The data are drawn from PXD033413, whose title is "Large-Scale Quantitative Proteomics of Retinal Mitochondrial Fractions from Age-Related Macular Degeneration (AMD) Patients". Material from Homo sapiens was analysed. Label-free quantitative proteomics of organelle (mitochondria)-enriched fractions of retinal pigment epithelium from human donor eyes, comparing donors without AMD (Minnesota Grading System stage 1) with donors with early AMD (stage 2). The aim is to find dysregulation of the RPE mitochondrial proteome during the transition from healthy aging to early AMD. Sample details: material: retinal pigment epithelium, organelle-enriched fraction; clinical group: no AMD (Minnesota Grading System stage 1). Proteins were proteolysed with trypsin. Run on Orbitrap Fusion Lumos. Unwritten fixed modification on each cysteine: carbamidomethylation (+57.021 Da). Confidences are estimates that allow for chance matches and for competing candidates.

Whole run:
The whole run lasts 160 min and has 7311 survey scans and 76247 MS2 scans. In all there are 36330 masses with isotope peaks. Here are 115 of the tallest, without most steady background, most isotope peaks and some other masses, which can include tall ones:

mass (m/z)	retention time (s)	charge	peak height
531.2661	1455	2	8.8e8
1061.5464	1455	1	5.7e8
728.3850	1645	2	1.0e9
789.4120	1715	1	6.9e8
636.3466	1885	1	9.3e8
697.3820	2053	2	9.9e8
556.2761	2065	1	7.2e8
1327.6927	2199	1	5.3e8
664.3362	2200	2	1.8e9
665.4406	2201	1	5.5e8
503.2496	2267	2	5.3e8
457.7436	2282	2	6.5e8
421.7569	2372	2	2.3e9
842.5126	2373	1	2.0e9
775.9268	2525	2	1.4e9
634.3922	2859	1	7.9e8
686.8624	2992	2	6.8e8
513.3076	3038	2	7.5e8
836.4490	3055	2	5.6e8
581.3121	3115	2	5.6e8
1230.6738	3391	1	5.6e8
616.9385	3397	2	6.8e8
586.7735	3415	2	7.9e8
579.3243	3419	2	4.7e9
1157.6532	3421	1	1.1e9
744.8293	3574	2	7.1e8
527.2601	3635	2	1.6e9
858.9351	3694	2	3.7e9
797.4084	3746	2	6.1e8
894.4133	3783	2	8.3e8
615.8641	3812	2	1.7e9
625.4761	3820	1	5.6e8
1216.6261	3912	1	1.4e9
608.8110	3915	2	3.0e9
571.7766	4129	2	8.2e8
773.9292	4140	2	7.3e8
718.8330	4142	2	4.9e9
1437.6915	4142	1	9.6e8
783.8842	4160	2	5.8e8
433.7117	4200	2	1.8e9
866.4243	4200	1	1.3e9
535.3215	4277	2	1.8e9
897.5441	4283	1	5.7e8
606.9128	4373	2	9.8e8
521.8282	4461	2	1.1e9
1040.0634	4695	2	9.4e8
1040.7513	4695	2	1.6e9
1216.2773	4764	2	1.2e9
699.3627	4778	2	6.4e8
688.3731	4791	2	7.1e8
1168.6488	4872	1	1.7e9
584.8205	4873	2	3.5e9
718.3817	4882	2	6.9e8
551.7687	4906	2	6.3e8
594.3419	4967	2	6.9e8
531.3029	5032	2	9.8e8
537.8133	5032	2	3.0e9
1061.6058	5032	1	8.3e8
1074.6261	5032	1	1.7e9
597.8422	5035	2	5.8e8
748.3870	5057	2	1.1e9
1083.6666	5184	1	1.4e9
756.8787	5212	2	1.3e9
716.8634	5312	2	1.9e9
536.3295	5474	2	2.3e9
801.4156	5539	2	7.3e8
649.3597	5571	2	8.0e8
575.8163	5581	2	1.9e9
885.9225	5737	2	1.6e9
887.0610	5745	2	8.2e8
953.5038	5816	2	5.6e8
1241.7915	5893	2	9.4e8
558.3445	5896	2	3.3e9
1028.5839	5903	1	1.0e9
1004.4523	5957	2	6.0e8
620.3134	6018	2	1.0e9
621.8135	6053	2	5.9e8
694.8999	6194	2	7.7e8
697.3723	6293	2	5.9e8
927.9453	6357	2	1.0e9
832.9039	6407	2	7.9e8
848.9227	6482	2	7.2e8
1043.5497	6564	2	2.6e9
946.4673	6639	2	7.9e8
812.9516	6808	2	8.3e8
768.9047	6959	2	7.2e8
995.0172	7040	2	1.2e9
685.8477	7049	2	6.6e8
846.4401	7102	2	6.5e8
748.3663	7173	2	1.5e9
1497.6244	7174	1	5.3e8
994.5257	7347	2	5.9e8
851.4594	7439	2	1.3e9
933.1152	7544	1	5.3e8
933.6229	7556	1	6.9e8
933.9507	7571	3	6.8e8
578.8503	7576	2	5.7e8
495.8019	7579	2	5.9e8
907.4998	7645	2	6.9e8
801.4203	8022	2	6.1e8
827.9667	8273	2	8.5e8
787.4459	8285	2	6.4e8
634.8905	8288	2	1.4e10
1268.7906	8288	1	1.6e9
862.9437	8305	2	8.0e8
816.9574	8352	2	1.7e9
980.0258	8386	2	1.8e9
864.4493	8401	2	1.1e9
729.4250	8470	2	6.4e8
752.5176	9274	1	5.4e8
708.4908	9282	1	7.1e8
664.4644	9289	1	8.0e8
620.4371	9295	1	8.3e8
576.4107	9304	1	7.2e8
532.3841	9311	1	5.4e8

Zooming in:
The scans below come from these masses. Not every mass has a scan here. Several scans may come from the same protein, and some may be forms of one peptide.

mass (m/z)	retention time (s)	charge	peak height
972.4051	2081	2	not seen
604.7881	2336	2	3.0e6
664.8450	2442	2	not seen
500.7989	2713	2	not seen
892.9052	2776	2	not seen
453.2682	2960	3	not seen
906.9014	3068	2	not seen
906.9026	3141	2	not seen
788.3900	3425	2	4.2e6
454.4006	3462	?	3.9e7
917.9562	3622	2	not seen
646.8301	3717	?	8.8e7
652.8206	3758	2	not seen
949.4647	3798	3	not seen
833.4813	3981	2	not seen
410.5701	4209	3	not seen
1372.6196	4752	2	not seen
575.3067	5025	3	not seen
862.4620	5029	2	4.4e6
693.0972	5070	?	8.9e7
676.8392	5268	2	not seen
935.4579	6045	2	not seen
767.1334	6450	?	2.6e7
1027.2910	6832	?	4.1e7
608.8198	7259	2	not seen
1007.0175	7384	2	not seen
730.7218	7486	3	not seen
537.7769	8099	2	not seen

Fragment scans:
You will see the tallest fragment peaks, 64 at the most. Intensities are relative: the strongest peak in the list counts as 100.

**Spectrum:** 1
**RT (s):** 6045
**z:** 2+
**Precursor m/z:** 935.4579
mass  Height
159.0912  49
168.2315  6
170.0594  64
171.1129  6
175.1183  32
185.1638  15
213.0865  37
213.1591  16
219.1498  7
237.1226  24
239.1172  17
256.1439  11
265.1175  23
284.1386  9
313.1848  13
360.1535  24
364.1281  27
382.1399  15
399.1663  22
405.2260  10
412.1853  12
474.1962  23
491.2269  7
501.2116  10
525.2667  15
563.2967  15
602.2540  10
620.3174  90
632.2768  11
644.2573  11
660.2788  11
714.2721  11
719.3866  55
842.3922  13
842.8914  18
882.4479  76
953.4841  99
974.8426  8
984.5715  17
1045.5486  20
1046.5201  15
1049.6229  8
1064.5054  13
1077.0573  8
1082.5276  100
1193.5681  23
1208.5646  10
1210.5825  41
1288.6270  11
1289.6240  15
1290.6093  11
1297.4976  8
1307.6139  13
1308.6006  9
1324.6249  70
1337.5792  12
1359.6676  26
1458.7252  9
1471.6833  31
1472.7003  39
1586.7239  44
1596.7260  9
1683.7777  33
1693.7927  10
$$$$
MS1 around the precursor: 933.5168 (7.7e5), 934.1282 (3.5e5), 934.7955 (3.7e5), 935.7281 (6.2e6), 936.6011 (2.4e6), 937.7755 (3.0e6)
Peaks accounted for: y1+ = 175.1183; y8+ = 1045.5486; y10+ = 1288.6270; y11+ = 1359.6676; y12+ = 1458.7252; b2+ = 265.1175; b3+ = 412.1853; b13+ = 1596.7260; a2+ = 237.1226; immonium W = 159.0912; y10+ iso1 = 1289.6240
Best match: TYFVANEWNEIQTVR
Match probability: 90%
Protein: Meckelin (TMEM67, Q5HYA8)
Looks chimeric with: WPDFNQEAYVGGTMVR, charge 2, m/z 935.43; its peaks: b2+ = 284.1386; b3+ = 399.1663; y3+ = 405.2260; y5+ = 563.2967; y6+ = 620.3174; b5+ = 660.2788; y7+ = 719.3866; y8+ = 882.4479; y9+ = 953.4841; y10+ = 1082.5276; y11+ = 1210.5825; y12+ = 1324.6249; y14+ = 1586.7239; y15+ = 1683.7777

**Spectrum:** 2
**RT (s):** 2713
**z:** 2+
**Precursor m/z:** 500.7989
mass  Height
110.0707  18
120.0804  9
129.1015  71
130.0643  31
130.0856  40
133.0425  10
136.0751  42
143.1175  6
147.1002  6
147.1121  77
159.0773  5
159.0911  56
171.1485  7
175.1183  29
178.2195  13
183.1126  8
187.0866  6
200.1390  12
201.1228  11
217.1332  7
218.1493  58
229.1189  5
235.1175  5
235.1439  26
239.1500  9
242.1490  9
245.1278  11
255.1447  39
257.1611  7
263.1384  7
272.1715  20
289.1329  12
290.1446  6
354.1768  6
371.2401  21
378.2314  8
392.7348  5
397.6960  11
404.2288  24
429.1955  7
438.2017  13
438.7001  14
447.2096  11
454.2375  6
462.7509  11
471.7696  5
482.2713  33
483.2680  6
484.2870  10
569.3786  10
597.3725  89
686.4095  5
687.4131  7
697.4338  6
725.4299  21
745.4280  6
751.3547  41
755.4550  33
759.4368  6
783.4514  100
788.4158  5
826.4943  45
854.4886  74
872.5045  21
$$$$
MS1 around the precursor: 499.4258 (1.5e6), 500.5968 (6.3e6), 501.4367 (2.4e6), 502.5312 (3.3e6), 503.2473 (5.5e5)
Peaks accounted for: y1+ = 147.1121; y2+ = 218.1493; y3+ = 404.2288; y6+ = 745.4280; b4+ = 484.2870; b5+ = 597.3725; b6+ = 783.4514; b7+ = 854.4886; y1-H2O+ = 129.1015; y1-NH3+ = 130.0856; y2-H2O+ = 200.1390; y2-NH3+ = 201.1228; b2-NH3+ = 239.1500; b3-NH3+ = 354.1768; a5+ = 569.3786; a6+ = 755.4550; a7+ = 826.4943; internal DL = 229.1189; immonium W = 159.0911
Best match: VRDLLWAK
Match probability: 99%
Protein: Torsin-1A-interacting protein 2 (TOR1AIP2, Q8NFQ8)

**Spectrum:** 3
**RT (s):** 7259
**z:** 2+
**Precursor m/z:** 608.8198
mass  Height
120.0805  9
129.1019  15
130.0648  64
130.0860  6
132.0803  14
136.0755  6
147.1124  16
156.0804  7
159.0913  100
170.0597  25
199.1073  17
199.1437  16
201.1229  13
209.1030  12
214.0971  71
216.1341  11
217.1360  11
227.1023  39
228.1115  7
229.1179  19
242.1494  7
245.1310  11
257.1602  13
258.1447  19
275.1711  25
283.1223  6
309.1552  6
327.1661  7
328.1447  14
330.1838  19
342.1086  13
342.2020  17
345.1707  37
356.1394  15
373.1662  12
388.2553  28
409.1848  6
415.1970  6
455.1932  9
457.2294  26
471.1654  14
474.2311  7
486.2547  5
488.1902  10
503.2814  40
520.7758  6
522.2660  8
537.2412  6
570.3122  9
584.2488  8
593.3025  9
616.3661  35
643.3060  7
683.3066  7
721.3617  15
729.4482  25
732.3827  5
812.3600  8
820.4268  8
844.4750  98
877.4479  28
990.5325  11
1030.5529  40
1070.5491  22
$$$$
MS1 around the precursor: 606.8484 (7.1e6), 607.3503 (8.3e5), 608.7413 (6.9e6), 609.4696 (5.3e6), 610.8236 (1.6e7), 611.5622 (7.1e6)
Peaks accounted for: y1+ = 147.1124; y2+ = 275.1711; y3+ = 388.2553; y4+ = 503.2814; y5+ = 616.3661; y6+ = 729.4482; y7+ = 844.4750; y8+ = 1030.5529; b2+ = 373.1662; b3+ = 488.1902; y1-H2O+ = 129.1019; y1-NH3+ = 130.0860; y2-H2O+ = 257.1602; y2-NH3+ = 258.1447; y4-NH3+ = 486.2547; a2+ = 345.1707; internal DI-CO = 201.1229; internal DI = 229.1179; internal IQ = 242.1494; internal DII = 342.2020; internal WDI = 415.1970; internal DIID = 457.2294; immonium W = 159.0913
Best match: WWDIIDIQK
Match probability: 99%
Protein: Alpha-mannosidase 2 (MAN2A1, Q16706)

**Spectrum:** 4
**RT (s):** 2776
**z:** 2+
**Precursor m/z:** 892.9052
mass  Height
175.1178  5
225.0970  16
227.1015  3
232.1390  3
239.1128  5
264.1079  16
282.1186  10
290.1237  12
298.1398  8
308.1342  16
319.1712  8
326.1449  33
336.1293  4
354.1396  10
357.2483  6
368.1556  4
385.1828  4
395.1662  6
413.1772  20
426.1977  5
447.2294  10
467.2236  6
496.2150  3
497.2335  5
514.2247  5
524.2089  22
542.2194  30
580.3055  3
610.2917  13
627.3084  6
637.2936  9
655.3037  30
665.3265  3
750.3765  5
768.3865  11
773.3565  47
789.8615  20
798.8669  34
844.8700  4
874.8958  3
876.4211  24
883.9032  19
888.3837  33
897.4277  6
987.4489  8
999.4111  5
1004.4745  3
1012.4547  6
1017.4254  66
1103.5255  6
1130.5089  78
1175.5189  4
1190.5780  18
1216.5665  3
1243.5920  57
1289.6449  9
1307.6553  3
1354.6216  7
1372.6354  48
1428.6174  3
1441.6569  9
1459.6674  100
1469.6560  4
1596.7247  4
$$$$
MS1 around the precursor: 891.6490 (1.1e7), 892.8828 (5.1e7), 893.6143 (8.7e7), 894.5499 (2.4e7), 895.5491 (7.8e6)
Peaks accounted for: y1+ = 175.1178; y2+ = 232.1390; y3+ = 319.1712; y4+ = 447.2294; y5+ = 610.2917; y6+ = 773.3565; y7+ = 888.3837; y8+ = 1017.4254; y9+ = 1130.5089; y10+ = 1243.5920; y11+ = 1372.6354; y12+ = 1459.6674; y13+ = 1596.7247; y13++ = 798.8669; b3+ = 326.1449; b4+ = 413.1772; b5+ = 542.2194; b6+ = 655.3037; b7+ = 768.3865; b8+ = 897.4277; b9+ = 1012.4547; b10+ = 1175.5189; y8-H2O+ = 999.4111; y11-H2O+ = 1354.6216; y12-H2O+ = 1441.6569; y13-H2O++ = 789.8615; b3-H2O+ = 308.1342; b4-H2O+ = 395.1662; b5-H2O+ = 524.2089; b6-H2O+ = 637.2936; b7-H2O+ = 750.3765; a4+ = 385.1828; a5+ = 514.2247; a6+ = 627.3084; prec-H2O++ = 883.9032; internal HS = 225.0970; internal TH = 239.1128; internal HSE-H2O = 336.1293; internal HSE = 354.1396; internal HSEL = 467.2236
Best match: STHSELLEDYYQSGR
Match probability: 99%
Protein: ATP-binding cassette sub-family D member 3 (ABCD3, P28288)

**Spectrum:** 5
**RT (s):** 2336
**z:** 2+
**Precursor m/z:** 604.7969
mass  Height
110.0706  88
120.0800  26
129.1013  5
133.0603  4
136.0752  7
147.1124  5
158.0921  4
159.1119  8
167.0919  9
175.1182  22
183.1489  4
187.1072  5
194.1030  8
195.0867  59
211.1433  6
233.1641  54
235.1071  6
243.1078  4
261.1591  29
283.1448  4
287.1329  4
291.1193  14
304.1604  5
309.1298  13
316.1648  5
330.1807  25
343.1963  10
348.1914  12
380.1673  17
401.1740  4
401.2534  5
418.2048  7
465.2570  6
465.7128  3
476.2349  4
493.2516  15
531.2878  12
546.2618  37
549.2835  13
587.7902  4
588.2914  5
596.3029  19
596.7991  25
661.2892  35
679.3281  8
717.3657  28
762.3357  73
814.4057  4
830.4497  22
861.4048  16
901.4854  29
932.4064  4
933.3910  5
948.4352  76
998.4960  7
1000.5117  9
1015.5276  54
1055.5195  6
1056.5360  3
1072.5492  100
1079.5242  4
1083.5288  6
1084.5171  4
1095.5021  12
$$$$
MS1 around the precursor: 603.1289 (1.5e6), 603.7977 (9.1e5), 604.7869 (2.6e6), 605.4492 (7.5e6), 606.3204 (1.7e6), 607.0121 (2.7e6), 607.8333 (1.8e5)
Peaks accounted for: y1+ = 147.1124; y9+ = 948.4352; y10+ = 1095.5021; b2+ = 261.1591; y1-H2O+ = 129.1013; y2-NH3+ = 187.1072; y9-H2O++ = 465.7128; a2+ = 233.1641; immonium F = 120.0800
Best match: IFVNQDSNSGK
Match probability: 45%
Protein: Meckelin (TMEM67, Q5HYA8), if the peptide is right
Looks chimeric with: HGNALWLNER, charge 2, m/z 605.31; its peaks: y1+ = 175.1182; b2+ = 195.0867; y2+ = 304.1604; b3+ = 309.1298; b4+ = 380.1673; y3+ = 418.2048; b5+ = 493.2516; y4+ = 531.2878; b6+ = 679.3281; y5+ = 717.3657; y6+ = 830.4497; y7+ = 901.4854; y8+ = 1015.5276; y9+ = 1072.5492

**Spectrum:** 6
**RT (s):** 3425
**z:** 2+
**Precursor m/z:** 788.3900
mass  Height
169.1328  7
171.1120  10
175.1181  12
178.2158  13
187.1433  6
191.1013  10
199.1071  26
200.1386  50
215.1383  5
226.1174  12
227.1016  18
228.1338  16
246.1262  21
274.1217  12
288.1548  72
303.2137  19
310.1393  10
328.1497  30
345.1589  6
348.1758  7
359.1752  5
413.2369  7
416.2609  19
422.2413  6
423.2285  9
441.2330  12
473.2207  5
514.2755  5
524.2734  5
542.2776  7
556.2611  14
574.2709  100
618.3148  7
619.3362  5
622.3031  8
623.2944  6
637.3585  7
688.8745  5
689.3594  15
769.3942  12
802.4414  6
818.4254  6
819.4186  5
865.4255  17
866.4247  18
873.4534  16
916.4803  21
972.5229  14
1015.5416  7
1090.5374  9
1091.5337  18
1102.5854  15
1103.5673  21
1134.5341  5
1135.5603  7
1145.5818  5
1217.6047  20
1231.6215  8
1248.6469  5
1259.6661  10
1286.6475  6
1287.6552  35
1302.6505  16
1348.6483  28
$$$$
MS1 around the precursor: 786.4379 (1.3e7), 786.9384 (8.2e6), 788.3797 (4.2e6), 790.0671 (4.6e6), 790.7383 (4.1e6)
Peaks accounted for: y1+ = 175.1181; y2+ = 303.2137; y5+ = 618.3148; y6+ = 689.3594; y7+ = 802.4414; y8+ = 916.4803; y9+ = 1015.5416; y10+ = 1102.5854; y11+ = 1217.6047; y12+ = 1348.6483; b2+ = 228.1338; b3+ = 359.1752; a2+ = 200.1386
Best match: NIMDSVNLAAEDKR
Match probability: 99%
Protein: Mitofusin-1 (MFN1, Q8IWA4)
Looks chimeric with: GGKPEPPAMPQPVPTA, charge 2, m/z 787.40; its peaks: y2+ = 191.1013; y3+ = 288.1548; b9+ = 865.4255; b11+ = 1090.5374; b13+ = 1286.6475

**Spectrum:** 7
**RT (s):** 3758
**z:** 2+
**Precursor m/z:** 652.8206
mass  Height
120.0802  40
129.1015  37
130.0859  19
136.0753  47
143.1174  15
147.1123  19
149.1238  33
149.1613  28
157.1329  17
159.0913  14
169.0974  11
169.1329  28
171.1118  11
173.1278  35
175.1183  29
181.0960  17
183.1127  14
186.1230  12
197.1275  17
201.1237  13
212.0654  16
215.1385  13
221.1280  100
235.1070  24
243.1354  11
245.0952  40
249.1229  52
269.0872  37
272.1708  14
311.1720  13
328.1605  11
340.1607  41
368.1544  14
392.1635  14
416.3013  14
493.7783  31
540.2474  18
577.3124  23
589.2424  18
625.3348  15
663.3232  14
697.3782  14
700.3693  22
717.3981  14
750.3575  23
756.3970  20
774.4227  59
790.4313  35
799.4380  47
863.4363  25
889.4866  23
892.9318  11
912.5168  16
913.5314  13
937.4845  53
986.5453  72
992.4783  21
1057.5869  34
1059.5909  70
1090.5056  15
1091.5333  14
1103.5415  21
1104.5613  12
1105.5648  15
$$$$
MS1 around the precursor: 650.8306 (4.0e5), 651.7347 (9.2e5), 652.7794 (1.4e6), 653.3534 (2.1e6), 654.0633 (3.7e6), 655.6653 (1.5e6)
Peaks accounted for: y1+ = 175.1183; y5+ = 717.3981; y6+ = 774.4227; y7+ = 937.4845; b3+ = 212.0654; b4+ = 269.0872; b5+ = 368.1544; y5-NH3+ = 700.3693; a5+ = 340.1607; immonium Y = 136.0753; immonium W = 159.0913
Best match: GN(-17.03)GGVYGWDLKR
Match probability: 70%
Protein: Dolichol-phosphate mannosyltransferase subunit 1 (DPM1, O60762), if the peptide is right

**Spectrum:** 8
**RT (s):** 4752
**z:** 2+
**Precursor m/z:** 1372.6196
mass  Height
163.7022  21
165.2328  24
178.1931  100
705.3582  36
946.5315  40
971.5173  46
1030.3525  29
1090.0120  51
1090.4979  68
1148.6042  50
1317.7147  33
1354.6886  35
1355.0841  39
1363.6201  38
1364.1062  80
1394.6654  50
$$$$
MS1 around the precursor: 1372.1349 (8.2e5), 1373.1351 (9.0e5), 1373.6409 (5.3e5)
Peaks accounted for: y6+ = 705.3582; y8+ = 946.5315; y10+ = 1148.6042; y12+ = 1394.6654; y19++ = 1090.0120; prec-NH3++ = 1363.6201
Best match: FTNSDTPTSFNHMDSDKLSGLWSR selected as M+1
Match probability: 60%
Protein: Torsin-1A-interacting protein 2 (TOR1AIP2, Q8NFQ8), if the peptide is right

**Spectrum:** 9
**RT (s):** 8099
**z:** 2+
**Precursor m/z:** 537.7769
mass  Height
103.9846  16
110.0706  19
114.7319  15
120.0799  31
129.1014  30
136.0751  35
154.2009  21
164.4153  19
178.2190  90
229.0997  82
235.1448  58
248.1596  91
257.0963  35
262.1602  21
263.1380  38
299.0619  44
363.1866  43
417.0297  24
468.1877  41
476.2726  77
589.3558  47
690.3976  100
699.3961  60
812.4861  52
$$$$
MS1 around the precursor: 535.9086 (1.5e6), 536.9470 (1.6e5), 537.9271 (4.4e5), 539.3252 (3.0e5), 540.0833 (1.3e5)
Peaks accounted for: y3+ = 363.1866; y4+ = 476.2726; y1-H2O+ = 129.1014
Best match: KEGPGEITDK selected as M+1
Match probability: 55%
Protein: Ankyrin-3 (ANK3, Q12955), if the peptide is right

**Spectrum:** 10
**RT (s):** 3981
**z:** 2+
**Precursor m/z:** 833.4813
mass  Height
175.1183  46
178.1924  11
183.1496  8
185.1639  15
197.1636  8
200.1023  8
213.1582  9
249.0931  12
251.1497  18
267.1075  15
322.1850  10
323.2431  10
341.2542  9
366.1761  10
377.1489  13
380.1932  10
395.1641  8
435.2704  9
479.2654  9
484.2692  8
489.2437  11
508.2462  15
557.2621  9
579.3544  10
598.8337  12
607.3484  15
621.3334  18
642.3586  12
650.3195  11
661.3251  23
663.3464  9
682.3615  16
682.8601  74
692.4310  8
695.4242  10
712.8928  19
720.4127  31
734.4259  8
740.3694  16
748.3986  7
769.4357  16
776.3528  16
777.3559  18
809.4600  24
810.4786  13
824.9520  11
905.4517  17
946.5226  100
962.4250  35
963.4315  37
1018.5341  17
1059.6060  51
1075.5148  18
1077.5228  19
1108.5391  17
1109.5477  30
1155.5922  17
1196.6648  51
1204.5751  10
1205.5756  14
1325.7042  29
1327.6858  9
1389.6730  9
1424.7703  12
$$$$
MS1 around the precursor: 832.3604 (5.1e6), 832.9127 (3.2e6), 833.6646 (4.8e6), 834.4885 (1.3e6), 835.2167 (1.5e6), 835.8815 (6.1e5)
Peaks accounted for: y1+ = 175.1183; y2+ = 322.1850; y3+ = 435.2704; y5+ = 695.4242; y6+ = 809.4600; y7+ = 946.5226; y8+ = 1059.6060; y9+ = 1196.6648; y9++ = 598.8337; y10+ = 1325.7042; y10++ = 663.3464; y11+ = 1424.7703; y11++ = 712.8928; y12++ = 769.4357; b3+ = 341.2542; b5+ = 607.3484; b3-H2O+ = 323.2431; internal VEH = 366.1761; internal EHL = 380.1932
Best match: KLVEHLHNFILFR
Match probability: 99%
Protein: ATP-binding cassette sub-family D member 3 (ABCD3, P28288)
Looks chimeric with: LVTM(+15.99)QIWDTAGQER, charge 2, m/z 832.41; its peaks: b2+ = 213.1582; y4+ = 489.2437; y6+ = 661.3251; y7+ = 776.3528; y8+ = 962.4250; y9+ = 1075.5148

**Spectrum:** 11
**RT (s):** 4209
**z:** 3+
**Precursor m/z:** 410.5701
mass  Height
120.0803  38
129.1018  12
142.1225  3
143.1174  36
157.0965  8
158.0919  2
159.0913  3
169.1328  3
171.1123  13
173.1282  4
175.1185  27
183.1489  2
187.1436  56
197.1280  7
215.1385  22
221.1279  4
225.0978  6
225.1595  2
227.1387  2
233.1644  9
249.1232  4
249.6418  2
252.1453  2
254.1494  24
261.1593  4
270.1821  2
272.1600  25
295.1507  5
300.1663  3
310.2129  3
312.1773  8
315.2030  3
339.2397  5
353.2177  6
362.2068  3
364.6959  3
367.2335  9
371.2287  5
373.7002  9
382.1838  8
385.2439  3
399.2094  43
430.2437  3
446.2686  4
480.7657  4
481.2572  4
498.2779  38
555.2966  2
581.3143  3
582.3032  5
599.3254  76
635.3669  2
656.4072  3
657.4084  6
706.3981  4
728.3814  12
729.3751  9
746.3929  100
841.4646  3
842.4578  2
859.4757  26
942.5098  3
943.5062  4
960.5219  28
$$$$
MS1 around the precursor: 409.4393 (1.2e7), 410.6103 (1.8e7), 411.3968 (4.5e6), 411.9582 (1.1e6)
Peaks accounted for: y1+ = 175.1185; y2+ = 312.1773; y3+ = 399.2094; y4+ = 498.2779; y4++ = 249.6418; y5+ = 599.3254; y5++ = 300.1663; y6+ = 746.3929; y6++ = 373.7002; y7+ = 859.4757; y7++ = 430.2437; y8+ = 960.5219; y8++ = 480.7657; b2+ = 157.0965; b3+ = 270.1821; b4+ = 371.2287; y1-NH3+ = 158.0919; y2-NH3+ = 295.1507; y3-NH3+ = 382.1838; y5-H2O+ = 581.3143; y5-NH3+ = 582.3032; y6-H2O+ = 728.3814; y6-H2O++ = 364.6959; y7-H2O+ = 841.4646; y7-NH3+ = 842.4578; y8-H2O+ = 942.5098; y8-NH3+ = 943.5062; b4-H2O+ = 353.2177; a2+ = 129.1018; internal GI-CO = 143.1174; internal GI = 171.1123; internal IT-CO = 187.1436; internal IT-H2O = 197.1280; internal IT = 215.1385; internal FT-CO = 221.1279; internal SH = 225.0978; internal LF-CO = 233.1644; internal FT = 249.1232; internal GIT-H2O = 254.1494; internal LF = 261.1593; internal GIT = 272.1600; internal TLF = 362.2068; internal GITL = 385.2439; immonium F = 120.0803
Best match: VGITLFTVSHR
Match probability: 99%
Protein: ATP-binding cassette sub-family D member 3 (ABCD3, P28288)

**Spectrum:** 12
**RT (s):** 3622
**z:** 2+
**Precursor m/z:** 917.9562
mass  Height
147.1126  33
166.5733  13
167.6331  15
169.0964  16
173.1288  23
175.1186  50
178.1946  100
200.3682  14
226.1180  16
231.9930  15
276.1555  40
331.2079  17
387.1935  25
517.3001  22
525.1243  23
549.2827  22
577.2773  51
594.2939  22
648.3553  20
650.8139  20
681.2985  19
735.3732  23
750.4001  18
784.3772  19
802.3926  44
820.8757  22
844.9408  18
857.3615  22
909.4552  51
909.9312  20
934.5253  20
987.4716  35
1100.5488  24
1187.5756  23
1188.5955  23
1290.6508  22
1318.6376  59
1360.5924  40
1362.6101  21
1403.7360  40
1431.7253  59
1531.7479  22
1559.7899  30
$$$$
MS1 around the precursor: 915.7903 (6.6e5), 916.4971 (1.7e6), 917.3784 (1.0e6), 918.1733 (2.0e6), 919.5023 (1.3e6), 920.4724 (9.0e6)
Peaks accounted for: y1+ = 147.1126; y2+ = 276.1555; y4+ = 517.3001; y6+ = 735.3732; b5+ = 577.2773; b7+ = 802.3926; b9+ = 987.4716; b10+ = 1100.5488; b11+ = 1187.5756; b11++ = 594.2939; b12+ = 1318.6376; b13+ = 1431.7253; b14+ = 1559.7899; y3-NH3+ = 387.1935; y14-H2O+ = 1531.7479; b7-H2O+ = 784.3772; b12-H2O++ = 650.8139; a5+ = 549.2827; prec-NH3++ = 909.4552; internal PQ = 226.1180
Best match: REGSFPQGQLSMLQEK
Match probability: 99%
Protein: Alpha-mannosidase 2 (MAN2A1, Q16706)

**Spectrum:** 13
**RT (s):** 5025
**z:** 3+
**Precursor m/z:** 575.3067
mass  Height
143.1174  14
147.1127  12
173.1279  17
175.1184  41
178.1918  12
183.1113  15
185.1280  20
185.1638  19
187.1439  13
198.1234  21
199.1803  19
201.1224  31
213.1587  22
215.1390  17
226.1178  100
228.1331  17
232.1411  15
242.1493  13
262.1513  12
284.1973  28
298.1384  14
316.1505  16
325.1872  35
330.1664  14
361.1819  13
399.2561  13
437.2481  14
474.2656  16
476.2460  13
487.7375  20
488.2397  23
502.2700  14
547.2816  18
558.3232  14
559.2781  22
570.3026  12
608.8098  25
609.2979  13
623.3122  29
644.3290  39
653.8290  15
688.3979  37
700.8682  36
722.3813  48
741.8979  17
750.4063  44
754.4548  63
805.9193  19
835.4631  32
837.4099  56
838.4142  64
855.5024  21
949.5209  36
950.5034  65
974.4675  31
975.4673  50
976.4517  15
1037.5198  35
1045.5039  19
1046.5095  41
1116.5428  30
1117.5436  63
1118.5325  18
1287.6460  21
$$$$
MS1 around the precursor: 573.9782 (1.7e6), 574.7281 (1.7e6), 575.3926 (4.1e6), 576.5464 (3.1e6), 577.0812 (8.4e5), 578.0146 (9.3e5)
Peaks accounted for: y1+ = 175.1184; y3+ = 437.2481; y5+ = 623.3122; y6+ = 722.3813; y7+ = 837.4099; y8+ = 974.4675; y8++ = 487.7375; y9+ = 1045.5039; y10+ = 1116.5428; b2+ = 226.1178; b3+ = 325.1872; b13++ = 644.3290; a2+ = 198.1234; internal AVA = 242.1493; internal VLA = 284.1973; y8++ iso1 = 488.2397
Best match: PQVLAVAAHDVGEYVR
Match probability: 99%
Protein: V-type proton ATPase subunit H (ATP6V1H, Q9UI12)

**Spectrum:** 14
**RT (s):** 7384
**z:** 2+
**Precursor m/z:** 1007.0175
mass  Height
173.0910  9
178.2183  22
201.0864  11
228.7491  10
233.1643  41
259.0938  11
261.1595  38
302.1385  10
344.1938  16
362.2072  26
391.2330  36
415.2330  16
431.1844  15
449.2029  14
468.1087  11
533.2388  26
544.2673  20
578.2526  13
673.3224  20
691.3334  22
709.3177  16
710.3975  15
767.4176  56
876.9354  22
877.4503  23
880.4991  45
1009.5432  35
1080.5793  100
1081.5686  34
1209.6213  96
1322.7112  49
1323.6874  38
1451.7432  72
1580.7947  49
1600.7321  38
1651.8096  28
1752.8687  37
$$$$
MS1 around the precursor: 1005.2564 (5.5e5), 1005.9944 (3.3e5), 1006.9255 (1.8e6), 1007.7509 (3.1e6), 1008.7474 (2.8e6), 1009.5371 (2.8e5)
Peaks accounted for: y3+ = 391.2330; y5+ = 710.3975; y6+ = 767.4176; y7+ = 880.4991; y8+ = 1009.5432; y9+ = 1080.5793; y10+ = 1209.6213; y11+ = 1322.7112; y12+ = 1451.7432; y13+ = 1580.7947; y14+ = 1651.8096; y15+ = 1752.8687; y15++ = 876.9354; b2+ = 261.1595; b3+ = 362.2072; b6+ = 691.3334; b3-H2O+ = 344.1938; b4-H2O+ = 415.2330; b5-H2O+ = 544.2673; b6-H2O+ = 673.3224; a2+ = 233.1643; internal TA = 173.0910; internal AE = 201.0864; internal EE = 259.0938; internal FTAE = 449.2029
Best match: IFTAEELEAEIGRYPFK
Match probability: 99%
Protein: Heat shock 70 kDa protein 13 (HSPA13, P48723)

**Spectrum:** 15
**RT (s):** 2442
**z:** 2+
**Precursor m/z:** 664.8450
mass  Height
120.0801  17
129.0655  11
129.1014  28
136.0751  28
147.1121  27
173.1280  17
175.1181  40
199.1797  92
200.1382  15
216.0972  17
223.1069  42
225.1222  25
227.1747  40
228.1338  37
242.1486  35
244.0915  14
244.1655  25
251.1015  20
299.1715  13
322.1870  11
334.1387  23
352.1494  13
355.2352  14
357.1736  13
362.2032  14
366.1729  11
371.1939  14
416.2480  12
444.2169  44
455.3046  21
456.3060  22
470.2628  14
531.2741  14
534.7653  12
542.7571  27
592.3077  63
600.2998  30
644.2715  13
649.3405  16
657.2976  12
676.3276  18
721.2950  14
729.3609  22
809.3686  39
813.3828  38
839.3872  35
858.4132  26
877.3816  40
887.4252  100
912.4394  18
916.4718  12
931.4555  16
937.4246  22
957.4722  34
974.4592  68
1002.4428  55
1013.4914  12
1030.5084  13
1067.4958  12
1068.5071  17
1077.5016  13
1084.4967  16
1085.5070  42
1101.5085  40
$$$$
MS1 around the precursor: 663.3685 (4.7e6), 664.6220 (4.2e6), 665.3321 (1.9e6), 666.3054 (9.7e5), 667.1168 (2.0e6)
Peaks accounted for: y1+ = 147.1121; y2+ = 244.1655; y4+ = 416.2480; y5+ = 531.2741; y8+ = 887.4252; y8++ = 444.2169; y9+ = 974.4592; b2+ = 227.1747; b3+ = 355.2352; y1-H2O+ = 129.1014; y10-H2O+ = 1084.4967; y10-H2O++ = 542.7571; b10-NH3+ = 1068.5071; a2+ = 199.1797; internal PCVDTA = 644.2715
Best match: LLQSPCVDTAPK
Match probability: 99%
Protein: Sodium-coupled neutral amino acid transporter 7 (SLC38A7, Q9NVC3)

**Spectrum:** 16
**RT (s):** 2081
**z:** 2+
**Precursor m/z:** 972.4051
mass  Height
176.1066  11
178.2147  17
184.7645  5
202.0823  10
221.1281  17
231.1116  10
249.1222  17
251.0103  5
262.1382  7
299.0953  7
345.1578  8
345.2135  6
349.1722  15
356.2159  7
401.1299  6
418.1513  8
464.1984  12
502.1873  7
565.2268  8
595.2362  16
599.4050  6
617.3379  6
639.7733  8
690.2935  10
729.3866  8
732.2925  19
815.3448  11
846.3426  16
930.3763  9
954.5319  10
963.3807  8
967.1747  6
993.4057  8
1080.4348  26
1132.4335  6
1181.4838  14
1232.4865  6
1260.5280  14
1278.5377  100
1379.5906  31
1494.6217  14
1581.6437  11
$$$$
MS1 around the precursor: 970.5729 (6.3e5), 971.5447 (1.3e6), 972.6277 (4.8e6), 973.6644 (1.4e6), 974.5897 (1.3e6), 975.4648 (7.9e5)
Peaks accounted for: y2+ = 262.1382; y3+ = 349.1722; y4+ = 464.1984; y5+ = 595.2362; y6+ = 732.2925; y7+ = 846.3426; y8+ = 993.4057; y9+ = 1080.4348; y10+ = 1181.4838; y11+ = 1278.5377; y11++ = 639.7733; y12+ = 1379.5906; y12++ = 690.2935; y13+ = 1494.6217; y14+ = 1581.6437; b2+ = 249.1222; b5+ = 565.2268; y11-H2O+ = 1260.5280; b2-H2O+ = 231.1116; b3-H2O+ = 345.1578; a2+ = 221.1281; internal NS = 202.0823
Best match: FTNSDTPTSFNHMDSDK
Match probability: 99%
Protein: Torsin-1A-interacting protein 2 (TOR1AIP2, Q8NFQ8)

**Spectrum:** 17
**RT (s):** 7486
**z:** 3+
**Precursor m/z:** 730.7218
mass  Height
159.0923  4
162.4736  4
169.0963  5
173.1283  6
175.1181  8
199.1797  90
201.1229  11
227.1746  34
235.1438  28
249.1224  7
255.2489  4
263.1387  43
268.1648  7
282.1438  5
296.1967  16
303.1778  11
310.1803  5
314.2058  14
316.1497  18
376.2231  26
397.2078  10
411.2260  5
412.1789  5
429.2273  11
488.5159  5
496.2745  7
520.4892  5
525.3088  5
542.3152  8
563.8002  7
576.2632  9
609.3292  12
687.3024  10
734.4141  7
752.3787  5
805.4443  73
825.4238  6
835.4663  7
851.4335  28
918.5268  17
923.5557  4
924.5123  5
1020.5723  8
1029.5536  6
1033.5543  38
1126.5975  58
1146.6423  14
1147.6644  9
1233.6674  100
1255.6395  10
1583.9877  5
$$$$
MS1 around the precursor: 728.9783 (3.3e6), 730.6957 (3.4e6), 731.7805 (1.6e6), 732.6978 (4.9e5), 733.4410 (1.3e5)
Peaks accounted for: y1+ = 175.1181; y6+ = 734.4141; y7+ = 835.4663; y9+ = 1029.5536; y10+ = 1126.5975; y10++ = 563.8002; y11+ = 1255.6395; y13++ = 752.3787; y15++ = 851.4335; b2+ = 263.1387; b3+ = 376.2231; a2+ = 235.1438; internal PTTFE = 576.2632
Best match: YVIIPTTFEPGHTGEFLLR
Match probability: 99%
Protein: Calpain-5 (CAPN5, O15484)

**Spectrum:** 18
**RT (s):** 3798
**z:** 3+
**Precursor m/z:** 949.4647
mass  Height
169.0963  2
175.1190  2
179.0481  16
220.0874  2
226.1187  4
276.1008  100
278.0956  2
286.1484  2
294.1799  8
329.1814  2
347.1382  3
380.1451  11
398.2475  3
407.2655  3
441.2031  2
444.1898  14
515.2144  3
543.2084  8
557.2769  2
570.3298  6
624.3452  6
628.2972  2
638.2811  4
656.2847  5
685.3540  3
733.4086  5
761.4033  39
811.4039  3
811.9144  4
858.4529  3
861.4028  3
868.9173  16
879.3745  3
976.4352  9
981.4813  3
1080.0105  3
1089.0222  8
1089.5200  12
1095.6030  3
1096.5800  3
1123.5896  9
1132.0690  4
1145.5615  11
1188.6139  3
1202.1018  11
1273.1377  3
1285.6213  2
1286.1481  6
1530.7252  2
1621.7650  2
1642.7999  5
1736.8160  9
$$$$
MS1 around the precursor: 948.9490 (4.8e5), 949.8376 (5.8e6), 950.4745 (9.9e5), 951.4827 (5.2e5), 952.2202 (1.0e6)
Peaks accounted for: y1+ = 179.0481; y2+ = 276.1008; y3+ = 347.1382; y4+ = 444.1898; y5+ = 557.2769; b4+ = 398.2475; b6+ = 624.3452; b7+ = 761.4033; b8+ = 858.4529; b11+ = 1123.5896; b16++ = 811.4039; b17+ = 1736.8160; b17++ = 868.9173; b19++ = 981.4813; b21++ = 1089.0222; b22++ = 1145.5615; b23++ = 1202.1018; b25++ = 1286.1481; b21-H2O++ = 1080.0105; a7+ = 733.4086; a11+ = 1095.6030; internal PA = 169.0963; internal PQ = 226.1187; internal SQL = 329.1814; b21++ iso1 = 1089.5200
Best match: GLARPEHPPPAPTGQDDPQSQLLPAPC
Match probability: 99%
Protein: Endosomal/lysosomal proton channel TMEM175 (TMEM175, Q9BSA9)

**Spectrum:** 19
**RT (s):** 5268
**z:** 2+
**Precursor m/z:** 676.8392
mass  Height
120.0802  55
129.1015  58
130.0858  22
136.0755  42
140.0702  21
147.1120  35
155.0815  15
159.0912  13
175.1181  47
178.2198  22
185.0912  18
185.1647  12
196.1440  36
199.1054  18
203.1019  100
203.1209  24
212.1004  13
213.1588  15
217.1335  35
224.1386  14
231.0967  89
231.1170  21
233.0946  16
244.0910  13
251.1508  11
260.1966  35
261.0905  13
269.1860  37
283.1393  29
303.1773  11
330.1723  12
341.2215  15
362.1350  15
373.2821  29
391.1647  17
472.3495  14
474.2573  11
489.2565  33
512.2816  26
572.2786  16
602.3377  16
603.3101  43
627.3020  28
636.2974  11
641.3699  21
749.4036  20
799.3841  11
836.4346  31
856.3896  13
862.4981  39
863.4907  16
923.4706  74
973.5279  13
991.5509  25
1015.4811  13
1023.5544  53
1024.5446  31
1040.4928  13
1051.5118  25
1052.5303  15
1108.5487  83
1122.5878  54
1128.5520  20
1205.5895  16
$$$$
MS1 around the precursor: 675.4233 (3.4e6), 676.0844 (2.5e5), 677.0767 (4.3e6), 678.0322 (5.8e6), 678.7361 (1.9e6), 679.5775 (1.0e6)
Peaks accounted for: y1+ = 175.1181; y2+ = 303.1773; y3+ = 489.2565; y4+ = 602.3377; y5+ = 749.4036; y6+ = 836.4346; y7+ = 923.4706; y8+ = 1051.5118; y9+ = 1108.5487; y10+ = 1205.5895; y10++ = 603.3101; a2+ = 217.1335; internal PGQ = 283.1393; immonium F = 120.0802; immonium W = 159.0912
Best match: FPGQSSFLWQR
Match probability: 99%
Protein: Torsin-1A-interacting protein 2 (TOR1AIP2, Q8NFQ8)

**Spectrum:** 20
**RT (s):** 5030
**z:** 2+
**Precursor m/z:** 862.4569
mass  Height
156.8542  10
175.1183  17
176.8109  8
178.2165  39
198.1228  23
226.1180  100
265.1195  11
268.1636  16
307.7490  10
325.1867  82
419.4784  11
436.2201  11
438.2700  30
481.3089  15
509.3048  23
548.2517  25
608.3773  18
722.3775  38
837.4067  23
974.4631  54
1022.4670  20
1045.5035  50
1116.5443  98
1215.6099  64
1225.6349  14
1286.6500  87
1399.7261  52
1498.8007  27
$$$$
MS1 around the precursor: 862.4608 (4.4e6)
Same neutral mass as scan 13, in a different charge state and at about the same time. The peaks in common include scan 13's b2+, b3+, y1+, y6+, y7+, y8+, y9+ and y10+.
Peaks accounted for: y1+ = 175.1183; y6+ = 722.3775; y7+ = 837.4067; y8+ = 974.4631; y9+ = 1045.5035; y10+ = 1116.5443; y11+ = 1215.6099; y12+ = 1286.6500; y13+ = 1399.7261; y14+ = 1498.8007; b2+ = 226.1180; b3+ = 325.1867; b4+ = 438.2700; b5+ = 509.3048; b6+ = 608.3773; a2+ = 198.1228; a5+ = 481.3089
Best match: PQVLAVAAHDVGEYVR
Match probability: 99%
Protein: V-type proton ATPase subunit H (ATP6V1H, Q9UI12)

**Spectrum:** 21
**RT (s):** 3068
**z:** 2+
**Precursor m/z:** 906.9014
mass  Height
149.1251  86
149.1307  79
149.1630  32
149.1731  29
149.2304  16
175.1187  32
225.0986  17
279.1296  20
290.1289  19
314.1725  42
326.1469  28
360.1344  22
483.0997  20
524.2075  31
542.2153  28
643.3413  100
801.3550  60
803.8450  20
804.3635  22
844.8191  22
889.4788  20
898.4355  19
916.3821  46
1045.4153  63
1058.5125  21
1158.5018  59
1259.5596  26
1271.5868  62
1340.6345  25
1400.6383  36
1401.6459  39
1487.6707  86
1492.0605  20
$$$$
Compared with scan 4, the neutral mass is about 27.99 Da heavier. Recurring here: that scan's b3+, b5+ and y1+. Shifted by that mass: scan 4's y6+ to 801.3550, y7+ to 916.3821, y8+ to 1045.4153, y9+ to 1158.5018, y10+ to 1271.5868.
Peaks accounted for: y1+ = 175.1187; y6+ = 801.3550; y7+ = 916.3821; y8+ = 1045.4153; y9+ = 1158.5018; y10+ = 1271.5868; y11+ = 1400.6383; y12+ = 1487.6707; b3+ = 326.1469; b5+ = 542.2153; y13-H2O++ = 803.8450; y13-NH3++ = 804.3635; b5-H2O+ = 524.2075; internal HS = 225.0986; y11+ iso1 = 1401.6459
Best match: STHSELLEDYYQS(+27.99)GR
Match probability: 85%
Protein: ATP-binding cassette sub-family D member 3 (ABCD3, P28288)

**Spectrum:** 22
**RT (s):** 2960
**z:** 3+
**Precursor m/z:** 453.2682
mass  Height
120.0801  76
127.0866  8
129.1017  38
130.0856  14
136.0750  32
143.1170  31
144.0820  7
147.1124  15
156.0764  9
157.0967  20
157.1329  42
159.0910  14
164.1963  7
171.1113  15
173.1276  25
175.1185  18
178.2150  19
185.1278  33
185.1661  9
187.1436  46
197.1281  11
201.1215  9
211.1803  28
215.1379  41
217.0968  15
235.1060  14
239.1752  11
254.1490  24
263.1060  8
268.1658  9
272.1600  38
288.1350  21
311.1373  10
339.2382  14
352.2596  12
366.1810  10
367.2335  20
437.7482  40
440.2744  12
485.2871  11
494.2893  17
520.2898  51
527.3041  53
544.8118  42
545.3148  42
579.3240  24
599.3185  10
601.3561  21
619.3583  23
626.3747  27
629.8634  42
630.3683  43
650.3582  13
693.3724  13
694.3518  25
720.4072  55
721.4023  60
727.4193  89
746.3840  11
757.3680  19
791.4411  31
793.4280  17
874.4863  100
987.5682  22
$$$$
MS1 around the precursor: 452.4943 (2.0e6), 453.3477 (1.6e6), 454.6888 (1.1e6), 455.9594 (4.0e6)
Compared with scan 11, the neutral mass is about 128.09 Da heavier. Shared peaks include that scan's b2+. Shifted by that mass: scan 11's y2+ to 440.2744 (y3+ here), y3+ to 527.3041 (y4+ here), y4+ to 626.3747 (y5+ here), y5+ to 727.4193 (y6+ here), y6+ to 874.4863 (y7+ here).
Peaks accounted for: y1+ = 147.1124; y3+ = 440.2744; y4+ = 527.3041; y5+ = 626.3747; y6+ = 727.4193; y7+ = 874.4863; y7++ = 437.7482; y8+ = 987.5682; y8++ = 494.2893; y9++ = 544.8118; y10++ = 601.3561; y11++ = 629.8634; b2+ = 157.0967; y1-NH3+ = 130.0856; y8-H2O++ = 485.2871; a2+ = 129.1017; internal GIT-H2O = 254.1490; internal GIT = 272.1600; immonium F = 120.0801; y9++ iso1 = 545.3148; y11++ iso1 = 630.3683
Best match: VGITLFTVSHRK
Match probability: 99%
Protein: ATP-binding cassette sub-family D member 3 (ABCD3, P28288)
Looks chimeric with: LATVMLTR, charge 2, m/z 452.77; its peaks: y1+ = 175.1185; b2+ = 185.1278; y4+ = 520.2898; y5+ = 619.3583; y6+ = 720.4072; y7+ = 791.4411

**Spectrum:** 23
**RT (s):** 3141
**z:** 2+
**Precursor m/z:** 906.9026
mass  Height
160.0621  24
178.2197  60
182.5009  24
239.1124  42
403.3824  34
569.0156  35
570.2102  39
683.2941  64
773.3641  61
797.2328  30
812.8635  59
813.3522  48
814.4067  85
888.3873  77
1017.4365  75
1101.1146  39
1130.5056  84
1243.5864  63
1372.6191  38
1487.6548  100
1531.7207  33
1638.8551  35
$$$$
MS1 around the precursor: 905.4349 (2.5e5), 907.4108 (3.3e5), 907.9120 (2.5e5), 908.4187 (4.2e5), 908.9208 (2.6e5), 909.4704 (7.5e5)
Against scan 4, this peptide measures about 27.99 Da heavier. Shared peaks include that scan's y6+, y7+, y8+, y9+, y10+ and y11+. Moved by the same mass, divided by the ion's charge: that scan's b5+ to 570.2102, b6+ to 683.2941, y12+ to 1487.6548, y13++ to 812.8635.
Peaks accounted for: y6+ = 773.3641; y7+ = 888.3873; y8+ = 1017.4365; y9+ = 1130.5056; y10+ = 1243.5864; y11+ = 1372.6191; y12+ = 1487.6548; y13++ = 812.8635; b5+ = 570.2102; b6+ = 683.2941; internal TH = 239.1124
Best match: STHS(+27.99)ELLEDYYQSGR
Match probability: 90%
Protein: ATP-binding cassette sub-family D member 3 (ABCD3, P28288)

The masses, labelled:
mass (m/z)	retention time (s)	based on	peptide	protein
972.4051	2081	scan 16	FTNSDTPTSFNHMDSDK	TOR1AIP2
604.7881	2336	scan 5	IFVNQDSNSGK (only a guess)	TMEM67, if the peptide is right
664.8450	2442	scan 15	LLQSPCVDTAPK	SLC38A7
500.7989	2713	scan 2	VRDLLWAK	TOR1AIP2
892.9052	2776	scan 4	STHSELLEDYYQSGR	ABCD3
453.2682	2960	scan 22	VGITLFTVSHRK	ABCD3
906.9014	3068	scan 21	STHSELLEDYYQS(+27.99)GR	ABCD3
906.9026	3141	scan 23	STHS(+27.99)ELLEDYYQSGR	ABCD3
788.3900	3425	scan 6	NIMDSVNLAAEDKR	MFN1
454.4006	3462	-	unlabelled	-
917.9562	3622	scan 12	REGSFPQGQLSMLQEK	MAN2A1
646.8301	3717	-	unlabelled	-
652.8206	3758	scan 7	GN(-17.03)GGVYGWDLKR (uncertain)	DPM1, if the peptide is right
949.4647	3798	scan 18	GLARPEHPPPAPTGQDDPQSQLLPAPC	TMEM175
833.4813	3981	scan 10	KLVEHLHNFILFR	ABCD3
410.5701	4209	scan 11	VGITLFTVSHR	ABCD3
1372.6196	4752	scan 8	FTNSDTPTSFNHMDSDKLSGLWSR selected as M+1 (uncertain)	TOR1AIP2, if the peptide is right
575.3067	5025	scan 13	PQVLAVAAHDVGEYVR	ATP6V1H
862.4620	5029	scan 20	PQVLAVAAHDVGEYVR	ATP6V1H
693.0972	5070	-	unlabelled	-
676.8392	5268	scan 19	FPGQSSFLWQR	TOR1AIP2
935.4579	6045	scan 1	TYFVANEWNEIQTVR	TMEM67
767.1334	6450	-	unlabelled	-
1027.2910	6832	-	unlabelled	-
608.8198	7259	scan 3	WWDIIDIQK	MAN2A1
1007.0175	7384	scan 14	IFTAEELEAEIGRYPFK	HSPA13
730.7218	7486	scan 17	YVIIPTTFEPGHTGEFLLR	CAPN5
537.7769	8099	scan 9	KEGPGEITDK selected as M+1 (uncertain)	ANK3, if the peptide is right

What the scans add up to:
- Scans 2, 16 and 19: 3 peptides of Torsin-1A-interacting protein 2 (TOR1AIP2, Q8NFQ8). These scans cover residues 266-276 and 418-442 of its 470 residues. Scan 8 may belong here too.
- Scans 3 and 12: 2 peptides of Alpha-mannosidase 2 (MAN2A1, Q16706). These scans cover residues 39-54 and 222-230 of its 1144 residues.
- Scans 4, 10, 11, 21, 22 and 23: 4 peptides of ATP-binding cassette sub-family D member 3 (ABCD3, P28288). These scans cover residues 298-310, 348-362 and 616-627 of its 659 residues.